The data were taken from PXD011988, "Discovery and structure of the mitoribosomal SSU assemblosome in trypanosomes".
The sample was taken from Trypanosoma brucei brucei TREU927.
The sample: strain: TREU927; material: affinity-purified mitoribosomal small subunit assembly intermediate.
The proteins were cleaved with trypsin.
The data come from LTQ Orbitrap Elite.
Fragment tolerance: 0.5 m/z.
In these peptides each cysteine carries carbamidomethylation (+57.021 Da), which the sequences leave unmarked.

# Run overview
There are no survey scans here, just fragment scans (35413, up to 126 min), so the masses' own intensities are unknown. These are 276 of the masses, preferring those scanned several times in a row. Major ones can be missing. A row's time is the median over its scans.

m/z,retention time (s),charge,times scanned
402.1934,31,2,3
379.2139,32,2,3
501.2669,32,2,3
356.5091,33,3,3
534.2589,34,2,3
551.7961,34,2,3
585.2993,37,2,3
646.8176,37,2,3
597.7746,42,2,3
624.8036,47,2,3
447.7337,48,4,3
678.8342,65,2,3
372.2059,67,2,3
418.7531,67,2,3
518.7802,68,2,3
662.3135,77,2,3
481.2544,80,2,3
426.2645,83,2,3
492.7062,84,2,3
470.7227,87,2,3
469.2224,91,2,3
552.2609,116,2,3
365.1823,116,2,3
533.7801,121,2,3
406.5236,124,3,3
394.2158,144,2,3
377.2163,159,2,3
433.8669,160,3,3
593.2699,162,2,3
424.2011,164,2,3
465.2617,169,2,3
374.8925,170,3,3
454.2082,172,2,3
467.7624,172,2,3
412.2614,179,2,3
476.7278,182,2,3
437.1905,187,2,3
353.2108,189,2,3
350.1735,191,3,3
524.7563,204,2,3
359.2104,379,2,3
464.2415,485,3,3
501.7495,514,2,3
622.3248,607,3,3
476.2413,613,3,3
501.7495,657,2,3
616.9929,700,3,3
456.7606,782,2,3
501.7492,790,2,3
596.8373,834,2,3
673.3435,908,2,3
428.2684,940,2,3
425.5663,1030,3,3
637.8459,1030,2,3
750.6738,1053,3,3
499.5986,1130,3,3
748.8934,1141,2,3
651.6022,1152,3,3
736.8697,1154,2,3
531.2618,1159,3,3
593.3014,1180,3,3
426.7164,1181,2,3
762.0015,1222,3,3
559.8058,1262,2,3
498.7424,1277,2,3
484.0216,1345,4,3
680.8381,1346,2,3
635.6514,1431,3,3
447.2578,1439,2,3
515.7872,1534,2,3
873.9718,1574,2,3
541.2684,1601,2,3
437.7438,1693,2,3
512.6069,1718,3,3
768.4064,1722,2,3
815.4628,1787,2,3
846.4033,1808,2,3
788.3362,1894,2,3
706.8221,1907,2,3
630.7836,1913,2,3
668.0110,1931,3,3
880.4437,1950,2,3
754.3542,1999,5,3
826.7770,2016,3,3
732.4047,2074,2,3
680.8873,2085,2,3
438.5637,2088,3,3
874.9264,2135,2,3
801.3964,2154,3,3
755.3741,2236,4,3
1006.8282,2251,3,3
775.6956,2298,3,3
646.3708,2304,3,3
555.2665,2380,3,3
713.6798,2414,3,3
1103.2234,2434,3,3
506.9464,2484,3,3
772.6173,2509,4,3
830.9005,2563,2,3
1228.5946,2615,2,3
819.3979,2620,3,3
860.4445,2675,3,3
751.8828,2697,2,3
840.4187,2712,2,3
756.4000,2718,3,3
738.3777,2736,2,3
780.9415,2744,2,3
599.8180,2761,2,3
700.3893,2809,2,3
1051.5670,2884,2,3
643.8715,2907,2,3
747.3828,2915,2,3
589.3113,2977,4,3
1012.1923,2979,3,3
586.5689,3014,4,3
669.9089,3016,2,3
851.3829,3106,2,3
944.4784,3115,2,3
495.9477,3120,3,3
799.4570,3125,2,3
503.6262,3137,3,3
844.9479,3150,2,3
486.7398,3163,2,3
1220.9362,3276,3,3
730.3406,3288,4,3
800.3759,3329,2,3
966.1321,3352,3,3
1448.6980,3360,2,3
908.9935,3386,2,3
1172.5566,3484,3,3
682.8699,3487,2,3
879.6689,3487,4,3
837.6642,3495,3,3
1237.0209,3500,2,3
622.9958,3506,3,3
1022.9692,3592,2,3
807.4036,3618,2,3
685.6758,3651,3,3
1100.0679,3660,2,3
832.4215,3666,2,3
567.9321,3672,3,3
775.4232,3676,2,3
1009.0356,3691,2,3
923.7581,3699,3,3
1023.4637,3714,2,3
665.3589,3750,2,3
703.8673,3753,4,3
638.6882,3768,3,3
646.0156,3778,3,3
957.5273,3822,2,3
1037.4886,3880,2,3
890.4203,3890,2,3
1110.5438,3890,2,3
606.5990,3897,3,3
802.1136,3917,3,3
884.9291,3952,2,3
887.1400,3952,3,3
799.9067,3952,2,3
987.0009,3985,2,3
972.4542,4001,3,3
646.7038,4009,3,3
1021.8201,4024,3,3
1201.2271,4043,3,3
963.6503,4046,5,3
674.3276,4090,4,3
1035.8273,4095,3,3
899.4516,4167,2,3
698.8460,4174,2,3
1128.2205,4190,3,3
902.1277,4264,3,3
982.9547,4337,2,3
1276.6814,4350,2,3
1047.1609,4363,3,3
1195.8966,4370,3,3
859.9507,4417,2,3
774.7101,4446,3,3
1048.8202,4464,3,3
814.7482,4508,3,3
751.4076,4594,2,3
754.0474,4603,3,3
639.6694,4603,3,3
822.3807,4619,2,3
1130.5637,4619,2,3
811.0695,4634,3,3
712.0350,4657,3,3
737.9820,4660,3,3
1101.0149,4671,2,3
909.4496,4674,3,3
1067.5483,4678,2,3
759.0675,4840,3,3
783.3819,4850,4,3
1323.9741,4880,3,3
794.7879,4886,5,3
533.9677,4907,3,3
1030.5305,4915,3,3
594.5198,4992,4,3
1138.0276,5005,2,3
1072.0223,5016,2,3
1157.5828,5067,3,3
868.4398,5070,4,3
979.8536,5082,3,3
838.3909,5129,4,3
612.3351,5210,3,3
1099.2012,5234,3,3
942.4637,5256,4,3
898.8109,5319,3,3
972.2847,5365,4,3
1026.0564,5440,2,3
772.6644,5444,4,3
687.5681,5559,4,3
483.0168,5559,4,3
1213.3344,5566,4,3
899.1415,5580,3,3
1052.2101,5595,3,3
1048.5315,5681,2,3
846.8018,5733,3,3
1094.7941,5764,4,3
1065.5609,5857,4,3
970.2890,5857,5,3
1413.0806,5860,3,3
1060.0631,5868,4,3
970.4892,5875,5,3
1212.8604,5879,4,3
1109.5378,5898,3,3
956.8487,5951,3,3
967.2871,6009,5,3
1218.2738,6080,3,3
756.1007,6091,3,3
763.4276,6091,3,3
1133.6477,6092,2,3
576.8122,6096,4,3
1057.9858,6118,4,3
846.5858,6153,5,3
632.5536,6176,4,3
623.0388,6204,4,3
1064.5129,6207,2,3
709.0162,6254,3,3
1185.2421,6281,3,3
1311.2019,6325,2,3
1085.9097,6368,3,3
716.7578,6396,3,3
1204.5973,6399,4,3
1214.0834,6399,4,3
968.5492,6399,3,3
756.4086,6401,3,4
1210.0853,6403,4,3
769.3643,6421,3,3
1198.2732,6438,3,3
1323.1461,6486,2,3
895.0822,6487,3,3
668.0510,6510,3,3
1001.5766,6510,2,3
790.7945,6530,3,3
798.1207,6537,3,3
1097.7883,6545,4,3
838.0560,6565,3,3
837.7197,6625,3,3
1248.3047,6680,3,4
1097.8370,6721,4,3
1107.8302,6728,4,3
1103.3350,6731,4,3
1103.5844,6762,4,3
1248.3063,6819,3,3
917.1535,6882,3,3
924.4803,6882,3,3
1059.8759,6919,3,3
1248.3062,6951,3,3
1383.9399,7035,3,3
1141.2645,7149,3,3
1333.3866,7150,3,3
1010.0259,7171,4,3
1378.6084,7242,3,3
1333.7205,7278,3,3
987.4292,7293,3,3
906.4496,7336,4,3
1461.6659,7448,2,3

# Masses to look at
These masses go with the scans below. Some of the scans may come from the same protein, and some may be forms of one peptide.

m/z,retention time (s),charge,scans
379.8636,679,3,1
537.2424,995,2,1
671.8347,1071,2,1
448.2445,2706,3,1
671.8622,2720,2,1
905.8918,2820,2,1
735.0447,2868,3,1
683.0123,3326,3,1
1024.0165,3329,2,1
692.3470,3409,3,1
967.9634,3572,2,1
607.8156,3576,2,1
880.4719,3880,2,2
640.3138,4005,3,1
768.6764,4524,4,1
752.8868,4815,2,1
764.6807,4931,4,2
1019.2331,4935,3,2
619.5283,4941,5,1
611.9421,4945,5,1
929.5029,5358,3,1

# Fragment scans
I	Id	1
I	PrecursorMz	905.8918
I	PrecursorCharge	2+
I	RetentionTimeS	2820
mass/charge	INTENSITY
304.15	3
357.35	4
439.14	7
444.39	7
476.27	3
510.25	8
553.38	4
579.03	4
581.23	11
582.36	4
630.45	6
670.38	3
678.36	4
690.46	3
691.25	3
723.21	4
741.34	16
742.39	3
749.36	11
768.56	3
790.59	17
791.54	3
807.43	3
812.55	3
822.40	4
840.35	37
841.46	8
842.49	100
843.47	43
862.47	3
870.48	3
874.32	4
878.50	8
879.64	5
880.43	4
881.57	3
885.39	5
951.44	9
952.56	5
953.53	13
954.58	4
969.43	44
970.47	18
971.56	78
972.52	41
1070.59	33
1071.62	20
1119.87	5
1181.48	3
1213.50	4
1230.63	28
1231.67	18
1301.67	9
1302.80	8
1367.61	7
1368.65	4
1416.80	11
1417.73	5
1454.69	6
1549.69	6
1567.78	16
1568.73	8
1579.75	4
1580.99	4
Possible identities:
* ACYDACVEPDWSLPK, 99%
Explained peaks:
842.49 → y7
971.56 → y8
969.43 → b8
843.47 → y7 isotope
972.52 → y8 isotope
840.35 → b7
1070.59 → y9
1230.63 → y10
1071.62 → y9 isotope
970.47 → b8 isotope
1231.67 → y10 isotope
790.59 → y13++
1567.78 → b13
741.34 → b6
953.53 → y8-H2O
581.23 → b5
1416.80 → y12
1301.67 → y11
951.44 → b8-H2O
510.25 → b4
1302.80 → y11 isotope
1568.73 → b13 isotope
841.46 → b7 isotope
444.39 → y4
1367.61 → b11
1454.69 → b12
630.45 → y5
1549.69 → b13-H2O
1417.73 → y12 isotope
952.56 → b8-H2O isotope
723.21 → b6-H2O
1368.65 → b11 isotope
553.38 → a5
822.40 → b7-H2O
582.36 → b5 isotope
357.35 → y3
1579.75 → y13
870.48 → y14++
1181.48 → b10
742.39 → b6 isotope

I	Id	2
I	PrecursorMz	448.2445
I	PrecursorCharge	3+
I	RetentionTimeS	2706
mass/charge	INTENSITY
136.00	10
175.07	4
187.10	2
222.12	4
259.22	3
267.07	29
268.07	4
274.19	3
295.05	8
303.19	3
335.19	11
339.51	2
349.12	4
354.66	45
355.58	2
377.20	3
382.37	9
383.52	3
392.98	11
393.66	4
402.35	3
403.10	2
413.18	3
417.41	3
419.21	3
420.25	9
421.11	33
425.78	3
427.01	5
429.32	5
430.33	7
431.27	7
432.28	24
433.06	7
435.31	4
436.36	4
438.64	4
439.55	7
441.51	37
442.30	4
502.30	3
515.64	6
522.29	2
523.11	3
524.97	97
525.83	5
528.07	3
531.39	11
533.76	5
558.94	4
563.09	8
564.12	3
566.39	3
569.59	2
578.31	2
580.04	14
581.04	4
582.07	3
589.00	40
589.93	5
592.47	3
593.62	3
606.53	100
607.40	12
Possible identities:
* MYGLDFTLVRK, 99%
Explained peaks:
606.53 → y10++
524.97 → y9++
267.07 → a2
580.04 → b5
136.00 → immonium Y
382.37 → y6++
295.05 → b2
581.04 → b5 isotope
402.35 → y3
303.19 → y2

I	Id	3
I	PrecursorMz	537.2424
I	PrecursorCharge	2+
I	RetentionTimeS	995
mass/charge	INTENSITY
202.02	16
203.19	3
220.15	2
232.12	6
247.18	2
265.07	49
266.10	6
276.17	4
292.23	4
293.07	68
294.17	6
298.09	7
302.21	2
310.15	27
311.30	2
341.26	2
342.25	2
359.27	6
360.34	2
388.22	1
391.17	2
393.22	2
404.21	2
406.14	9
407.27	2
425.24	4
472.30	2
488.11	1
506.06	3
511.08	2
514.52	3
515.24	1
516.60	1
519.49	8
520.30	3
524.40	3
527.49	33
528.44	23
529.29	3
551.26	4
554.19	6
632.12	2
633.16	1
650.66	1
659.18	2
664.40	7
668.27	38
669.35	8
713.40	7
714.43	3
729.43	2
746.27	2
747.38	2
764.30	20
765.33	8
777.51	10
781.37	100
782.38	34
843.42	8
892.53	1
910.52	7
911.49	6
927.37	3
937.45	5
Possible identities:
* YEINEDYK, 99%
Explained peaks:
781.37 → y6
293.07 → b2
265.07 → a2
668.27 → y5
782.38 → y6 isotope
310.15 → y2
764.30 → b6
406.14 → b3
669.35 → y5 isotope
765.33 → b6 isotope
554.19 → y4
425.24 → y3
292.23 → y2-H2O
927.37 → b7
746.27 → b6-H2O

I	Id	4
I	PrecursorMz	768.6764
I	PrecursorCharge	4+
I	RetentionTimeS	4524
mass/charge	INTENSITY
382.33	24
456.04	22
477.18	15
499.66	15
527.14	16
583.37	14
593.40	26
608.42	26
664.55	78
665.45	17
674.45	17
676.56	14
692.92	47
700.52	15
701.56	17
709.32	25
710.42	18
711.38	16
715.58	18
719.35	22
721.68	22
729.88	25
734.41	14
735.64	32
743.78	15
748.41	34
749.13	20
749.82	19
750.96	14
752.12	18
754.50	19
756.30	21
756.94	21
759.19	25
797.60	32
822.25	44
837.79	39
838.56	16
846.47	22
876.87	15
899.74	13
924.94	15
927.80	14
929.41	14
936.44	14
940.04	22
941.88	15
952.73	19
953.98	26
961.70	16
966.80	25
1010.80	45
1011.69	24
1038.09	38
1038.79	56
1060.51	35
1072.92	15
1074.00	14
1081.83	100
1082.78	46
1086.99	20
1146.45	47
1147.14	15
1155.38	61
Possible identities:
* IRPLLAVM(+15.99)SPVDILWLEALTQNSPHNK, 90%
Explained peaks:
1081.83 → y19++
664.55 → b6
1155.38 → y20++
1038.09 → y18++
593.40 → b5
382.33 → b7++
456.04 → b8++
721.68 → y19+++
940.04 → y16++
665.45 → b6 isotope
676.56 → y12++

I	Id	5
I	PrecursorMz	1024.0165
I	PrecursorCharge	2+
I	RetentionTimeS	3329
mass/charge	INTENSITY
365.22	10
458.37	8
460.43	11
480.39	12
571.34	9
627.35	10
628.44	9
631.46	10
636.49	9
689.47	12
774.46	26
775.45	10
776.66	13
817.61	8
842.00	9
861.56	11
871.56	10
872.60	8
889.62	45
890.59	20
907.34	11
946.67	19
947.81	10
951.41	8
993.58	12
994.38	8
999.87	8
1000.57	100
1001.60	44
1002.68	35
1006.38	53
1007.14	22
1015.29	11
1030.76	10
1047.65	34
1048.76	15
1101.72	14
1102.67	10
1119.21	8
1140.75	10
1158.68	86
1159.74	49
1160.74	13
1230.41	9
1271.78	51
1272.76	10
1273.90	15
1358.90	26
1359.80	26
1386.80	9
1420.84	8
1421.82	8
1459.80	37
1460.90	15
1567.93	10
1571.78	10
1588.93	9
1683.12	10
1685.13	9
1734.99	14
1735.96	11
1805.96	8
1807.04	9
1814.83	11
Possible identities:
* KIAFQTSLGTPEFFDMSK, 99%
Explained peaks:
1000.57 → y8
1158.68 → y10
1271.78 → y11
1159.74 → y10 isotope
889.62 → b8
1001.60 → y8 isotope
1459.80 → y13
1047.65 → b10
1359.80 → y12 isotope
1358.90 → y12
774.46 → y6
890.59 → b8 isotope
946.67 → b9
1273.90 → b12
1460.90 → y13 isotope
1048.76 → b10 isotope
1734.99 → y15
1101.72 → y9
776.66 → b7
480.39 → y4
689.47 → b6
1015.29 → parent-H2O++
1735.96 → y15 isotope
460.43 → b4
1272.76 → y11 isotope
947.81 → b9 isotope
1030.76 → b10-NH3
1102.67 → y9 isotope
1683.12 → b15
775.45 → y6 isotope
1140.75 → y10-H2O
627.35 → y5
365.22 → y3
1567.93 → b14
636.49 → y11++
1807.04 → y16 isotope
1421.82 → b13 isotope
1420.84 → b13
1805.96 → y16

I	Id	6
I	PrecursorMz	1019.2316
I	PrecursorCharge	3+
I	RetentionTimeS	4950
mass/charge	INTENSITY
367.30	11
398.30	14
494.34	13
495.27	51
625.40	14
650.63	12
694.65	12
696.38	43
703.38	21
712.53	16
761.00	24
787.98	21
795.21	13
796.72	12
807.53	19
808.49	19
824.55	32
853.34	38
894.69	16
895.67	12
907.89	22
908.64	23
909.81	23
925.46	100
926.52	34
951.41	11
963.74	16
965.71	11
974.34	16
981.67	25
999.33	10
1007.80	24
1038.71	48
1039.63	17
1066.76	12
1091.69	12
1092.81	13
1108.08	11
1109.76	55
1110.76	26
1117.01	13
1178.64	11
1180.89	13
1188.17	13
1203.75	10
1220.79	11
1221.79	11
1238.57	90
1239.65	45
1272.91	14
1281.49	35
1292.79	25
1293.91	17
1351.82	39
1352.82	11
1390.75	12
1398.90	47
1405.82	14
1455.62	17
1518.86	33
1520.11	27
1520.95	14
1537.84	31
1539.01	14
Possible identities:
* IRPLLAVMSPVDILWLEALTQNSPHNK, 99%
Explained peaks:
925.46 → y8
1238.57 → y11
1109.76 → y10
495.27 → y4
1038.71 → y9
1239.65 → y11 isotope
696.38 → y6
1351.82 → y12
853.34 → b15++
1281.49 → b23++
926.52 → y8 isotope
1518.86 → b14
824.55 → y7
1537.84 → y13
1110.76 → y10 isotope
981.67 → b9
1292.79 → b12
909.81 → b16++
703.38 → b13++
1455.62 → b26++
1293.91 → b12 isotope
1039.63 → y9 isotope
894.69 → b8
974.34 → b17++
398.30 → y3
1539.01 → y13 isotope
1405.82 → b13
1117.01 → b20++
1180.89 → b21++
694.65 → b13-H2O++
1091.69 → y10-H2O
367.30 → b3
1352.82 → y12 isotope

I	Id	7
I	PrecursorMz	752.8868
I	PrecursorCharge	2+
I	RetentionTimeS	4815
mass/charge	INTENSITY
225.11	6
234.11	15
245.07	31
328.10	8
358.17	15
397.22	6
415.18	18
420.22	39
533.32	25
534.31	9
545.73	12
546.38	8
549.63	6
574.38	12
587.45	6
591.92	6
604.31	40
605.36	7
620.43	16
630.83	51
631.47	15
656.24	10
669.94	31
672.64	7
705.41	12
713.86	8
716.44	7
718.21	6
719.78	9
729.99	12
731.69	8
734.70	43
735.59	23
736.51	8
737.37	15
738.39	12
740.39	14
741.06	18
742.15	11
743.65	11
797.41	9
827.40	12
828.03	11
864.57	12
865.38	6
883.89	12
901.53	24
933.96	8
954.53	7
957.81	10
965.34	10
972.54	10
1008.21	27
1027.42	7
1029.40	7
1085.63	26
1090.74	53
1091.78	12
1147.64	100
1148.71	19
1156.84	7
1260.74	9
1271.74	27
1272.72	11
Possible identities:
* DELGPELFALWSK, 99%
Explained peaks:
1147.64 → y10
1090.74 → y9
630.83 → y11++
604.31 → y5
420.22 → y3
245.07 → b2
1271.74 → b11
1085.63 → b10
533.32 → y4
901.53 → b8
1148.71 → y10 isotope
415.18 → b4
358.17 → b3
234.11 → y2
864.57 → y7
1091.78 → y9 isotope
574.38 → y10++
545.73 → y9++
1272.72 → b11 isotope
972.54 → b9
534.31 → y4 isotope
1260.74 → y11
954.53 → b9-H2O
605.36 → y5 isotope
865.38 → y7 isotope
397.22 → b4-H2O
587.45 → y5-NH3

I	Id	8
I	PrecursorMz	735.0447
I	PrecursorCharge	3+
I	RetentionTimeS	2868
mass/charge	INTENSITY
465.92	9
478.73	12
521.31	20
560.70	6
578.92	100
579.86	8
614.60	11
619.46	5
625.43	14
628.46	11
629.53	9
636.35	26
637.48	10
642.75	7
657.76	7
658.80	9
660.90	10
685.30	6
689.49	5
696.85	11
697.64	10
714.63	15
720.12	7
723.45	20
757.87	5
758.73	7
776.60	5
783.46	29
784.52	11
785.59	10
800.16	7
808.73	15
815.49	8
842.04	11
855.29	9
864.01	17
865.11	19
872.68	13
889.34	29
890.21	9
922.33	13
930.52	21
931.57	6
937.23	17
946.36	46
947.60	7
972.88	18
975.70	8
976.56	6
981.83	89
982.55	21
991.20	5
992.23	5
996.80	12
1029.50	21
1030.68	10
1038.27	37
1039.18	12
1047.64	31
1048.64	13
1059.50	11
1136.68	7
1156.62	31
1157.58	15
Against scan 5, this peptide measures about 156.09 Da heavier. Recurring here: that scan's b6, b7 and b10. Shifted by that mass: scan 5's y3 to 521.31 (y4 here), y4 to 636.35 (y5 here), y5 to 783.46 (y6 here), y6 to 930.52 (y7 here), y8 to 1156.62 (y9 here).
Possible identities:
* KIAFQTSLGTPEFFDMSKR, 99%
Explained peaks:
578.92 → y9++
981.83 → y17++
946.36 → y16++
1038.27 → y18++
1156.62 → y9
1047.64 → b10
783.46 → y6
636.35 → y5
930.52 → y7
521.31 → y4
714.63 → y12++
808.73 → y14++
1157.58 → y9 isotope
1048.64 → b10 isotope
872.68 → y15++
1059.50 → y8
628.46 → b12-H2O++
842.04 → b15++
465.92 → y7++
657.76 → y11++
931.57 → y7 isotope
757.87 → y13++
689.49 → b6
776.60 → b7

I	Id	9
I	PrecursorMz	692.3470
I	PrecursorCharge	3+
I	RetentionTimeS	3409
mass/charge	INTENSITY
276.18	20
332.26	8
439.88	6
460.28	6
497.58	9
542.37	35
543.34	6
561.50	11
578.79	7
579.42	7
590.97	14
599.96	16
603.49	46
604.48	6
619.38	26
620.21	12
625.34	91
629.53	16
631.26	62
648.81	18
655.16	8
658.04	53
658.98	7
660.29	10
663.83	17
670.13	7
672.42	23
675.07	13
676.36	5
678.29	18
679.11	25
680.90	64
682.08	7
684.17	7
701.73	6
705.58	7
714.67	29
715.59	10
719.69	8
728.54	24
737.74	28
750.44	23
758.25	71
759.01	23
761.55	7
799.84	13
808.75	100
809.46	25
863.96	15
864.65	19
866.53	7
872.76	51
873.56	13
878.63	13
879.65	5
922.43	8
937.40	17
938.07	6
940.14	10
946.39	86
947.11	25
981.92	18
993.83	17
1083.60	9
Against scan 8, this peptide measures about 128.09 Da lighter. Recurring here: scan 8's y9++, y11++, y12++, y13++, y14++, y15++, y16++ and y17++.
Possible identities:
* IAFQTSLGTPEFFDMSKR, 99%
Explained peaks:
808.75 → y14++
946.39 → y16++
758.25 → y13++
631.26 → y16+++ or b6-NH3
658.04 → y11++
872.76 → y15++
714.67 → y12++
619.38 → y5-NH3
981.92 → y17++
629.53 → y10++
620.21 → y5-NH3 isotope
332.26 → b3
578.79 → y9++
761.55 → b7
705.58 → y12-H2O++

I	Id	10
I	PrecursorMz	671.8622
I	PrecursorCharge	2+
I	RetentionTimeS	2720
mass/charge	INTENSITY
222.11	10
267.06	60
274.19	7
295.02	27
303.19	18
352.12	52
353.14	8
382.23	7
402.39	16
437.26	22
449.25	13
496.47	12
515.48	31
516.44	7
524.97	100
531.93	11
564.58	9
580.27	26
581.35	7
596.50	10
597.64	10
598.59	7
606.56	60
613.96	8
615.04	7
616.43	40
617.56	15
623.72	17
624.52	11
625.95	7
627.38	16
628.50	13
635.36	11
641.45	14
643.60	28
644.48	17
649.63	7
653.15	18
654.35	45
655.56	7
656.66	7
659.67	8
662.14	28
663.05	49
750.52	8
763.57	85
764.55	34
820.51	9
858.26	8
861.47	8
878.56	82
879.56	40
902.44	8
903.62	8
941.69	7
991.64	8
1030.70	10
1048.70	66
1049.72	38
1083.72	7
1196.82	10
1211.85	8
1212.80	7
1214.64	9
The same neutral mass as scan 2, in a different charge state and at about the same time. Recurring here: scan 2's b2, b5, y2, y3, y6++, y9++ and y10++.
Possible identities:
* MYGLDFTLVRK, 99%
Explained peaks:
524.97 → y9++
763.57 → y6
878.56 → y7
1048.70 → y9
267.06 → a2
606.56 → y10++
352.12 → b3
663.05 → parent-H2O++
879.56 → y7 isotope
616.43 → y5
1049.72 → y9 isotope
764.55 → y6 isotope
515.48 → y4
295.02 → b2
580.27 → b5
437.26 → a4
303.19 → y2
402.39 → y3
617.56 → y5 isotope
496.47 → y8++
1196.82 → b10
1030.70 → y9-H2O
991.64 → y8
353.14 → b3 isotope
861.47 → y7-NH3
1211.85 → y10
382.23 → y6++
1212.80 → y10 isotope
516.44 → y4 isotope
581.35 → b5 isotope
941.69 → b8

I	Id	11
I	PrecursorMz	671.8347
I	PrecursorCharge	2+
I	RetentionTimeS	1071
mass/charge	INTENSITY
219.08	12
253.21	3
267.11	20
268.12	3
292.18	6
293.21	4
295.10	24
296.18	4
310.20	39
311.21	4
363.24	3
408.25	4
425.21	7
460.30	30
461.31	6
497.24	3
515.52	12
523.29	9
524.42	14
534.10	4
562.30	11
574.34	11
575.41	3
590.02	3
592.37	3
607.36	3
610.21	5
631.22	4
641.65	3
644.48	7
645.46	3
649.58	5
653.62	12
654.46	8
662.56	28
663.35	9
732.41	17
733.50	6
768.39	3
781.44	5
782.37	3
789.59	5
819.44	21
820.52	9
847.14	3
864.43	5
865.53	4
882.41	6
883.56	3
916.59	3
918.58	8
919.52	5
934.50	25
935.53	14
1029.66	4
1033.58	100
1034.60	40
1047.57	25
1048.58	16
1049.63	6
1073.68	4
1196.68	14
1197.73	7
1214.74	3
Relative to scan 3, the neutral mass is about 269.18 Da heavier. The peaks in common include that scan's y2, y3 and y6. Shifted by that mass: scan 3's b2 to 562.30 (b4 here), b6 to 1033.58 (b8 here), b7 to 1196.68 (b9 here).
Possible identities:
* LRYEINEDYK, 99%
Explained peaks:
1033.58 → b8
1034.60 → b8 isotope
310.20 → y2
1196.68 → b9
562.30 → b4
918.58 → b7
1197.73 → b9 isotope
425.21 → y3
292.18 → y2-H2O
781.44 → y6
789.59 → b6
919.52 → b7 isotope
1073.68 → y8
408.25 → y3-NH3
253.21 → b2-NH3
782.37 → y6 isotope

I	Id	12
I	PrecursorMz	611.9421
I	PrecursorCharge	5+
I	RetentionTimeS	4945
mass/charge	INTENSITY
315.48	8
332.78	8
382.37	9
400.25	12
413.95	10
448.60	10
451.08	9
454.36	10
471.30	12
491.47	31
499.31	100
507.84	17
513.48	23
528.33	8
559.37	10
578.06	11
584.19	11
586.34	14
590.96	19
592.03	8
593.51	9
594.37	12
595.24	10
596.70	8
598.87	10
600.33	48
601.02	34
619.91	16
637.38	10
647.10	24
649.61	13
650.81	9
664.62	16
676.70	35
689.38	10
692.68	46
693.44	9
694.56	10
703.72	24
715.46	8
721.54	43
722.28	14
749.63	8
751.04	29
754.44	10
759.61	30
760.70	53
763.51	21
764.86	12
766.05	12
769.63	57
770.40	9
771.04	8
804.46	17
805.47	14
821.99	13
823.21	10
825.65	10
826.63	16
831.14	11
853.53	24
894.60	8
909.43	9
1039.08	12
Relative to scan 4, the neutral mass is about 16.00 Da lighter. Shared peaks include that scan's b5, b6, b7++, y12++ and y19+++.
Possible identities:
* IRPLLAVMSPVDILWLEALTQNSPHNK, 90%
Explained peaks:
769.63 → y13++
692.68 → y18+++
721.54 → y19+++
676.70 → y12++
491.47 → b9++
647.10 → b12++
703.72 → b13++
763.51 → b7
664.62 → b6
382.37 → b7++
593.51 → b5
332.78 → b6++
894.60 → b8

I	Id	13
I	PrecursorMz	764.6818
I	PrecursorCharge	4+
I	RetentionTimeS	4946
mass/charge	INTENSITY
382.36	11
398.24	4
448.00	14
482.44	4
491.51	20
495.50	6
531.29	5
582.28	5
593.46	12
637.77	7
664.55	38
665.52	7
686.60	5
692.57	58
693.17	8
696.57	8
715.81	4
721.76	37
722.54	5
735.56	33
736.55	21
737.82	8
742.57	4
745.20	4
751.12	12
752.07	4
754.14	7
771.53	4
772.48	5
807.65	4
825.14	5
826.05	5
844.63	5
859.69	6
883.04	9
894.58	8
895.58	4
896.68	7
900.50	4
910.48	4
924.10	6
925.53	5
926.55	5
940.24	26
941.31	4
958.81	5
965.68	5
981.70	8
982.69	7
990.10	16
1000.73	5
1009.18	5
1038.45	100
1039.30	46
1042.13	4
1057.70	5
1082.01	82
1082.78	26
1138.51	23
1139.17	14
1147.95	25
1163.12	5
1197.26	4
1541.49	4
The same neutral mass as scan 12, in a different charge state and at about the same time. The peaks in common include scan 12's b5, b6, b7++, b8, b9++, y18+++ and y19+++.
Possible identities:
* IRPLLAVMSPVDILWLEALTQNSPHNK, 90%
Explained peaks:
1038.45 → y18++ or y9
1082.01 → y19++
692.57 → y18+++
664.55 → b6
721.76 → y19+++
735.56 → a7
940.24 → y16++
1138.51 → y20-H2O++ or y20-NH3++
491.51 → b9++
448.00 → b8++
751.12 → b14-H2O++
593.46 → b5
382.36 → b7++
981.70 → b9
894.58 → b8
665.52 → b6 isotope
925.53 → y8
582.28 → y5
1000.73 → b18-H2O++
398.24 → y3
895.58 → b8 isotope

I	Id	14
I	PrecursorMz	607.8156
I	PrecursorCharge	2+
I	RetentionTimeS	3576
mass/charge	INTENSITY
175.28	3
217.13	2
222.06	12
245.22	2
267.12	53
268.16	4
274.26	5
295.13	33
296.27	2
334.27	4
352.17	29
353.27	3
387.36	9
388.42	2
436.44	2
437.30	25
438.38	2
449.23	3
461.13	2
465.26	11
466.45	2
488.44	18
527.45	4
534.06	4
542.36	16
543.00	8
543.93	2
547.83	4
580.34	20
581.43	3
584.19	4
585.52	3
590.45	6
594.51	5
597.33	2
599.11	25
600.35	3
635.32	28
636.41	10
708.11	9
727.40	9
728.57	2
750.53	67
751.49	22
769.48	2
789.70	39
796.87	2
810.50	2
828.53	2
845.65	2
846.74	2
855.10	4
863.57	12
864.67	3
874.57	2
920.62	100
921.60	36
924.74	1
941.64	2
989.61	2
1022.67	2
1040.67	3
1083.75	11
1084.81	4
Compared with scan 10, this peptide measures about 128.09 Da lighter. Shared peaks include that scan's b2, b3, b5 and b8. Moved by the same mass: scan 10's y2 to 175.28 (y1 here), y3 to 274.26 (y2 here), y4 to 387.36 (y3 here), y5 to 488.44 (y4 here), y6 to 635.32 (y5 here).
Possible identities:
* MYGLDFTLVR, 99%
Explained peaks:
920.62 → y8
750.53 → y6
267.12 → a2
921.60 → y8 isotope
295.13 → b2
352.17 → b3
635.32 → y5
437.30 → a4
599.11 → parent-H2O++
751.49 → y6 isotope
580.34 → b5
488.44 → y4
542.36 → y9++
863.57 → y7
465.26 → b4
1083.75 → y9
636.41 → y5 isotope
727.40 → b6
387.36 → y3
274.26 → y2
1084.81 → y9 isotope
334.27 → b3-H2O
864.67 → y7 isotope
353.27 → b3 isotope
175.28 → y1
1040.67 → b9
581.43 → b5 isotope
828.53 → b7
1022.67 → b9-H2O
941.64 → b8
466.45 → b4 isotope
388.42 → y3 isotope
810.50 → b7-H2O
728.57 → b6 isotope

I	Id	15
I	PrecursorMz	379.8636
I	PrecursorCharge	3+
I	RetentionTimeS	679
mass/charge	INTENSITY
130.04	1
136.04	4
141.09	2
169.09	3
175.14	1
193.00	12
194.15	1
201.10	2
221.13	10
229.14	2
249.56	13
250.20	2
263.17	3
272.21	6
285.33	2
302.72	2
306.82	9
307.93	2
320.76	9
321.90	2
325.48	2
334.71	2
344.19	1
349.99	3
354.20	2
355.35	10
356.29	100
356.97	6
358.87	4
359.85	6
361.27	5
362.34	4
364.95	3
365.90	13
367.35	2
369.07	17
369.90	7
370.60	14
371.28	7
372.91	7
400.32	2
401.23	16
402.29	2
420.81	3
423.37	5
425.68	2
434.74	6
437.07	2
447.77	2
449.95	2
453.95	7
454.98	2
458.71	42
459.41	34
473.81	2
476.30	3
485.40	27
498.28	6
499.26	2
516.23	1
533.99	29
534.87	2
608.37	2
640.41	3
Possible identities:
* APERWPPER, 99%
Explained peaks:
356.29 → y8+++
533.99 → y8++
485.40 → y7++
369.07 → b6++
401.23 → y3
249.56 → y4++
320.76 → b5++
498.28 → y4
420.81 → y6++
640.41 → b5
169.09 → b2
402.29 → y3 isotope
499.26 → y4 isotope
141.09 → a2

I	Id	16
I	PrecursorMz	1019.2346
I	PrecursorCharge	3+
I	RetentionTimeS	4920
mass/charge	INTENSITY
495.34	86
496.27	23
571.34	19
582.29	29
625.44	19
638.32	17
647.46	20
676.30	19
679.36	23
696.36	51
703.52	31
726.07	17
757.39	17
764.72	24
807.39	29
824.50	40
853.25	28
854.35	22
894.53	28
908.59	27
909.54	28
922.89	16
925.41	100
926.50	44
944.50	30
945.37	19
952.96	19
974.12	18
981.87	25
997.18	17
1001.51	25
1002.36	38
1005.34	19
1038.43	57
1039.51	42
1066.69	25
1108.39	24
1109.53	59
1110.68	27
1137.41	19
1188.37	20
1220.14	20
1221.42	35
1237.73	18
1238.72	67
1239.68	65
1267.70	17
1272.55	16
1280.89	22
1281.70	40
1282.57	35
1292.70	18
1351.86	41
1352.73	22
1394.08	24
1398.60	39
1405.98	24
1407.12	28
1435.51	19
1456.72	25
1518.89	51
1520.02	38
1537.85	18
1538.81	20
Same neutral mass as scan 12, at another charge and at about the same time. Shared peaks include scan 12's b8, b13++ and y12++.
Possible identities:
* IRPLLAVMSPVDILWLEALTQNSPHNK, 99%
Explained peaks:
925.41 → y8
495.34 → y4
1238.72 → y11
1239.68 → y11 isotope
1109.53 → y10
1038.43 → y9
1518.89 → b14
696.36 → y6
926.50 → y8 isotope
1039.51 → y9 isotope
1351.86 → y12
824.50 → y7
1281.70 → b23++
1398.60 → b25++
1520.02 → b14 isotope
703.52 → b13++
582.29 → y5
807.39 → y7-NH3
909.54 → b16++
894.53 → b8
853.25 → b15++
1110.68 → y10 isotope
981.87 → y26+++
1394.08 → y25++
496.27 → y4 isotope
679.36 → y6-NH3
1352.73 → y12 isotope
1538.81 → y13 isotope
647.46 → b6-NH3
676.30 → y12++
1292.70 → b12
1537.85 → y13
974.12 → b17++
1237.73 → b22++

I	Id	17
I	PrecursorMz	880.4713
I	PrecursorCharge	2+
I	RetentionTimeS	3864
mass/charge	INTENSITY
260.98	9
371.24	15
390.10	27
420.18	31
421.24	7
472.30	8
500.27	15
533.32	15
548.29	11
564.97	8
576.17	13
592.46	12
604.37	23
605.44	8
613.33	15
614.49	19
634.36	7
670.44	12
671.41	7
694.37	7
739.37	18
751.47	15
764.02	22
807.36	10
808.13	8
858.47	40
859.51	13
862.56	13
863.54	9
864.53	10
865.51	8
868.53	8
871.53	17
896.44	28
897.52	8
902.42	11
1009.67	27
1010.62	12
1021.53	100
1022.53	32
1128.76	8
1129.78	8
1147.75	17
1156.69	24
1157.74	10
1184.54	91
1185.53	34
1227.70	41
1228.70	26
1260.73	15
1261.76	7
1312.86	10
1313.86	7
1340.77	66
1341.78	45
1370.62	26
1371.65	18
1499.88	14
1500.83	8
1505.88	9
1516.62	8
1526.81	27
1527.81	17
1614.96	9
Against scan 7, the neutral mass is about 255.17 Da heavier. The peaks in common include that scan's y3, y4, y5, y7, y10 and y11. Shifted by that mass: that scan's b2 to 500.27 (b4 here), b3 to 613.33 (b5 here), b4 to 670.44 (b6 here), b8 to 1156.69 (b10 here), b9 to 1227.70 (b11 here).
Possible identities:
* VRDELGPELFALWSK, 99%
Explained peaks:
1340.77 → b12
1341.78 → b12 isotope
1227.70 → b11
420.18 → y3
896.44 → b8
1009.67 → b9
1526.81 → b13
1228.70 → b11 isotope
1156.69 → b10
604.37 → y5
764.02 → b13++
614.49 → b11++
871.53 → parent-H2O++
1527.81 → b13 isotope
1147.75 → y10
533.32 → y4
1260.73 → y11
613.33 → b5
751.47 → y6
371.24 → b3
500.27 → b4
670.44 → b6
1010.62 → b9 isotope
864.53 → y7
1157.74 → b10 isotope
897.52 → b8 isotope
605.44 → y5 isotope
472.30 → a4
868.53 → a8
1261.76 → y11 isotope
421.24 → y3 isotope
671.41 → b6 isotope

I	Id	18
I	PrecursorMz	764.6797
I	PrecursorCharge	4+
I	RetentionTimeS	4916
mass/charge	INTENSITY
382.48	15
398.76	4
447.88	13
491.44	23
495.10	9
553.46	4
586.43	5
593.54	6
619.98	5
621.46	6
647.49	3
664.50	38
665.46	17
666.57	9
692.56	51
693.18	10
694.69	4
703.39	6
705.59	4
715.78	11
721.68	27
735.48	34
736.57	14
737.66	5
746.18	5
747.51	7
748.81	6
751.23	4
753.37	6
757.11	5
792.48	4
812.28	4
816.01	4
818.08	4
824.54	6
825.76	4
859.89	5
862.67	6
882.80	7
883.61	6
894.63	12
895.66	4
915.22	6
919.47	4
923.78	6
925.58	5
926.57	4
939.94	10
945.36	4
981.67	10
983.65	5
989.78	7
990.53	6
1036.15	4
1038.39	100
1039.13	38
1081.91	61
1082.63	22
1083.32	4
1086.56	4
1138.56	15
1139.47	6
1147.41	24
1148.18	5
The same neutral mass as scan 16, at another charge and at about the same time. The peaks in common include scan 16's b8, y7 and y8.
Possible identities:
* IRPLLAVMSPVDILWLEALTQNSPHNK, 90%
Explained peaks:
1038.39 → y18++
1081.91 → y19++
692.56 → y18+++
664.50 → b6
721.68 → y19+++
1147.41 → y20++
491.44 → b9++
665.46 → b6 isotope
382.48 → b7++
447.88 → b8++
894.63 → b8
939.94 → y16++
981.67 → b9
824.54 → y7
593.54 → b5
925.58 → y8
895.66 → b8 isotope

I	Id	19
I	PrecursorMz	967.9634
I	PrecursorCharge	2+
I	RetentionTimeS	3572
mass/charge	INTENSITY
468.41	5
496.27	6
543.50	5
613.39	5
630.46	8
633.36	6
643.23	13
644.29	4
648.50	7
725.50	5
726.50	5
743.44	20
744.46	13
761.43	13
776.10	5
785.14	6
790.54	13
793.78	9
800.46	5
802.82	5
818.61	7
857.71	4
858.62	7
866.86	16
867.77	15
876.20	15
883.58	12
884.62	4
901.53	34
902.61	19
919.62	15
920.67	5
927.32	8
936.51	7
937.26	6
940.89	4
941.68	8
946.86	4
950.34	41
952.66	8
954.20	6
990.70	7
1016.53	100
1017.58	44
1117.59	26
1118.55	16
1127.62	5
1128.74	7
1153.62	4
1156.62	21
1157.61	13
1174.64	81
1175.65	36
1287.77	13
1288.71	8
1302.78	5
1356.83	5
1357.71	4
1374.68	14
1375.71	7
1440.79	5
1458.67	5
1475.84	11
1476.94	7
Possible identities:
* IAFQTSLGTPEFFDM(+15.99)SK, 99%
Explained peaks:
1016.53 → y8
1174.64 → y10
1017.58 → y8 isotope
1175.65 → y10 isotope
901.53 → b9-H2O or y7-H2O
1117.59 → y9
1156.62 → y10-H2O
743.44 → b7-H2O
1118.55 → y9 isotope
876.20 → y15++
919.62 → b9 or y7
1374.68 → y12
1157.61 → y10-H2O isotope
643.23 → y5
761.43 → b7
790.54 → y6
1287.77 → y11
1475.84 → y13
1288.71 → y11 isotope
630.46 → b6-H2O
1375.71 → y12 isotope
818.61 → b8
1128.74 → b11-NH3
648.50 → b6
1476.94 → y13 isotope
496.27 → y4
1127.62 → b11-H2O
1356.83 → y12-H2O
543.50 → b5-H2O
800.46 → b8-H2O
1458.67 → y13-NH3
644.29 → y5 isotope

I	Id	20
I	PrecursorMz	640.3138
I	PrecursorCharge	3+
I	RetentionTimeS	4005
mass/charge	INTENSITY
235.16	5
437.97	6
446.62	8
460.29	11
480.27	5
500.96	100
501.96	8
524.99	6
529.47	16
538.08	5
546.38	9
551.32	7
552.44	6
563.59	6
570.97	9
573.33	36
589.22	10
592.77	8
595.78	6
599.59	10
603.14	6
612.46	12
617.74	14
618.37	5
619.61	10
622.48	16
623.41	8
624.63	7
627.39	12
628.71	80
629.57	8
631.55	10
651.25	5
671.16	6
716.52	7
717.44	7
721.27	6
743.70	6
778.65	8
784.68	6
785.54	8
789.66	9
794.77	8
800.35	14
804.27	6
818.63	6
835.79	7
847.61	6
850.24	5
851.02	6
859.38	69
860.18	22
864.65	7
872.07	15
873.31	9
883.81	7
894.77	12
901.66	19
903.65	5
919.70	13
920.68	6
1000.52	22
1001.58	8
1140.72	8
Relative to scan 19, this peptide measures about 15.99 Da lighter. The peaks in common include that scan's b8. Shifted by that mass: that scan's y4 to 480.27, y5 to 627.39, y8 to 1000.52.
Possible identities:
* IAFQTSLGTPEFFDMSK, 90%
Explained peaks:
500.96 → y8++
859.38 → y15-H2O++ or y15-NH3++
573.33 → b11++
1000.52 → y8
919.70 → b9
627.39 → y5
460.29 → b4 or b9++
570.97 → y10-H2O++
794.77 → y14++
1001.58 → y8 isotope
551.32 → y9++
818.63 → b8
920.68 → b9 isotope
480.27 → y4

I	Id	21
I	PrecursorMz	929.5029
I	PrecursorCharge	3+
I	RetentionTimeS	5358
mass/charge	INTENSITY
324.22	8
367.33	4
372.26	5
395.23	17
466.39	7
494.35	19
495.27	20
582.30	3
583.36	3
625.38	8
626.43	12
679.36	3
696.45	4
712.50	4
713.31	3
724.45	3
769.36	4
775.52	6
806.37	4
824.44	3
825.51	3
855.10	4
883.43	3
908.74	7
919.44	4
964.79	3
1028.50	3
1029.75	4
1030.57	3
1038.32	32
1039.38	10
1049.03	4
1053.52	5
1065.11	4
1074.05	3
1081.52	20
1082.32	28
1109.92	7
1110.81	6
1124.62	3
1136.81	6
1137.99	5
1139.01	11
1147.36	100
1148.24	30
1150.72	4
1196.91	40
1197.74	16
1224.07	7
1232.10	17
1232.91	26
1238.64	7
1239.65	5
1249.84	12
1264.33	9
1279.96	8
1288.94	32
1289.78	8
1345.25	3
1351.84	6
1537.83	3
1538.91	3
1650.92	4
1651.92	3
Compared with scan 6, this peptide measures about 269.19 Da lighter. Shared peaks include that scan's y4, y6, y7, y11, y12 and y13. Moved by the same mass: scan 6's b9 to 712.50 (b7 here), b14 to 1249.84 (b12 here).
Possible identities:
* PLLAVMSPVDILWLEALTQNSPHNK, 99%
Explained peaks:
1147.36 → y20++
1196.91 → y21++
1038.32 → y18++
1288.94 → y23++
495.27 → y4
1081.52 → y19++
494.35 → b5
395.23 → b4
1232.10 → y22++
1249.84 → b12
324.22 → b3
625.38 → b6 or b12++
1238.64 → y11
466.39 → a5
1351.84 → y12
1239.65 → y11 isotope
712.50 → b7
367.33 → a4
696.45 → y6
806.37 → y7-H2O
1650.92 → y14
769.36 → y13++
679.36 → y6-NH3
1651.92 → y14 isotope
1345.25 → y24++
1537.83 → y13
824.44 → y7
582.30 → y5
1538.91 → y13 isotope

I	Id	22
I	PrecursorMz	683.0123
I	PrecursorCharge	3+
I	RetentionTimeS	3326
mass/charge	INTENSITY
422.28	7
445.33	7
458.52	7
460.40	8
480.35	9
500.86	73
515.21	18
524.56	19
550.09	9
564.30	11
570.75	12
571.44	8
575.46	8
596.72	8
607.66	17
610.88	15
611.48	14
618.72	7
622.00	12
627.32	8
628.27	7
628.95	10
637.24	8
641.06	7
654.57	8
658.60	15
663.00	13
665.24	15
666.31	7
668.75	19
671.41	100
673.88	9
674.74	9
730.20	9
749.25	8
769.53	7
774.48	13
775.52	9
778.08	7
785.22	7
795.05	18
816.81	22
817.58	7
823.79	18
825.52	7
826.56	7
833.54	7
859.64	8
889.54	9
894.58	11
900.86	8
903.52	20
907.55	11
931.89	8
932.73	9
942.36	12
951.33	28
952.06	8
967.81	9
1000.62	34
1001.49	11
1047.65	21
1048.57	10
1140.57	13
The same neutral mass as scan 5, in a different charge state and at about the same time. The peaks in common include scan 5's b4, b8, b10, y4, y5, y6 and y8.
Possible identities:
* KIAFQTSLGTPEFFDMSK, 99%
Explained peaks:
500.86 → y8++
1000.62 → y8
951.33 → b17++ or y17-H2O++
1047.65 → b10
903.52 → y7
524.56 → b10++
774.48 → y6
1001.49 → y8 isotope
907.55 → b16++
1048.57 → b10 isotope
889.54 → b8
480.35 → y4
460.40 → b4
627.32 → y5
445.33 → b8++

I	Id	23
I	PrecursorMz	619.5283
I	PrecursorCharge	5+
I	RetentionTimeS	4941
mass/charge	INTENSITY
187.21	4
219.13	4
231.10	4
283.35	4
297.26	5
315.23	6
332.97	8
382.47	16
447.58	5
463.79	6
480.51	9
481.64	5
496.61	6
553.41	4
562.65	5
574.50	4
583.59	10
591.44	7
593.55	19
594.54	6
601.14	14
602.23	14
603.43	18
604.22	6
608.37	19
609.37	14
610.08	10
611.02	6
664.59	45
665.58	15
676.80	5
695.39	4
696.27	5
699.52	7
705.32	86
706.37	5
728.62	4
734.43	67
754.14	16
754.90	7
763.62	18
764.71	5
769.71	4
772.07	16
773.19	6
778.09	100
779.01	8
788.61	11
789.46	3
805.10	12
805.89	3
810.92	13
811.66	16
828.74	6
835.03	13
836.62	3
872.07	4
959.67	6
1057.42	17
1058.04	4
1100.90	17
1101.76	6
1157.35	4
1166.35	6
Possible identities: unassigned

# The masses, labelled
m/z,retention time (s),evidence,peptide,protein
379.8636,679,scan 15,APERWPPER,Uncharacterized protein (Q38DR3)
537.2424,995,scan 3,YEINEDYK,Uncharacterized protein (Q38DR3)
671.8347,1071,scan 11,LRYEINEDYK,Uncharacterized protein (Q38DR3)
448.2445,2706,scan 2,MYGLDFTLVRK,Uncharacterized protein (Q38DR3)
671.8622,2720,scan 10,MYGLDFTLVRK,Uncharacterized protein (Q38DR3)
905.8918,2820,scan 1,ACYDACVEPDWSLPK,Uncharacterized protein (Q38DR3)
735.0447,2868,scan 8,KIAFQTSLGTPEFFDMSKR,Uncharacterized protein (Q38DR3)
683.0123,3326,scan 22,KIAFQTSLGTPEFFDMSK,Uncharacterized protein (Q38DR3)
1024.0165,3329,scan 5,KIAFQTSLGTPEFFDMSK,Uncharacterized protein (Q38DR3)
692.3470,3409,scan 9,IAFQTSLGTPEFFDMSKR,Uncharacterized protein (Q38DR3)
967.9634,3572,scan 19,IAFQTSLGTPEFFDM(+15.99)SK,Uncharacterized protein (Q38DR3)
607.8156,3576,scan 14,MYGLDFTLVR,Uncharacterized protein (Q38DR3)
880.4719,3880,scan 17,VRDELGPELFALWSK,Uncharacterized protein (Q38DR3)
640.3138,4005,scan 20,IAFQTSLGTPEFFDMSK,Uncharacterized protein (Q38DR3)
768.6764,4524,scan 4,IRPLLAVM(+15.99)SPVDILWLEALTQNSPHNK,Uncharacterized protein (Q38DR3)
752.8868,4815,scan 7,DELGPELFALWSK,Uncharacterized protein (Q38DR3)
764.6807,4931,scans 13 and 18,IRPLLAVMSPVDILWLEALTQNSPHNK,Uncharacterized protein (Q38DR3)
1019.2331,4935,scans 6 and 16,IRPLLAVMSPVDILWLEALTQNSPHNK,Uncharacterized protein (Q38DR3)
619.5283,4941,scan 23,not assigned,-
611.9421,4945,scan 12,IRPLLAVMSPVDILWLEALTQNSPHNK,Uncharacterized protein (Q38DR3)
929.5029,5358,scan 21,PLLAVMSPVDILWLEALTQNSPHNK,Uncharacterized protein (Q38DR3)

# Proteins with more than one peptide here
- Scans 1, 2, 3, 4, 5, 6, 7, 8, 9, 10, 11, 12, 13, 14, 15, 16, 17, 18, 19, 20, 21 and 22: 14 peptides of Uncharacterized protein (Tb09.211.2430, Q38DR3). These scans cover residues 202-228, 234-286, 290-300 and 309-323 of its 602 residues.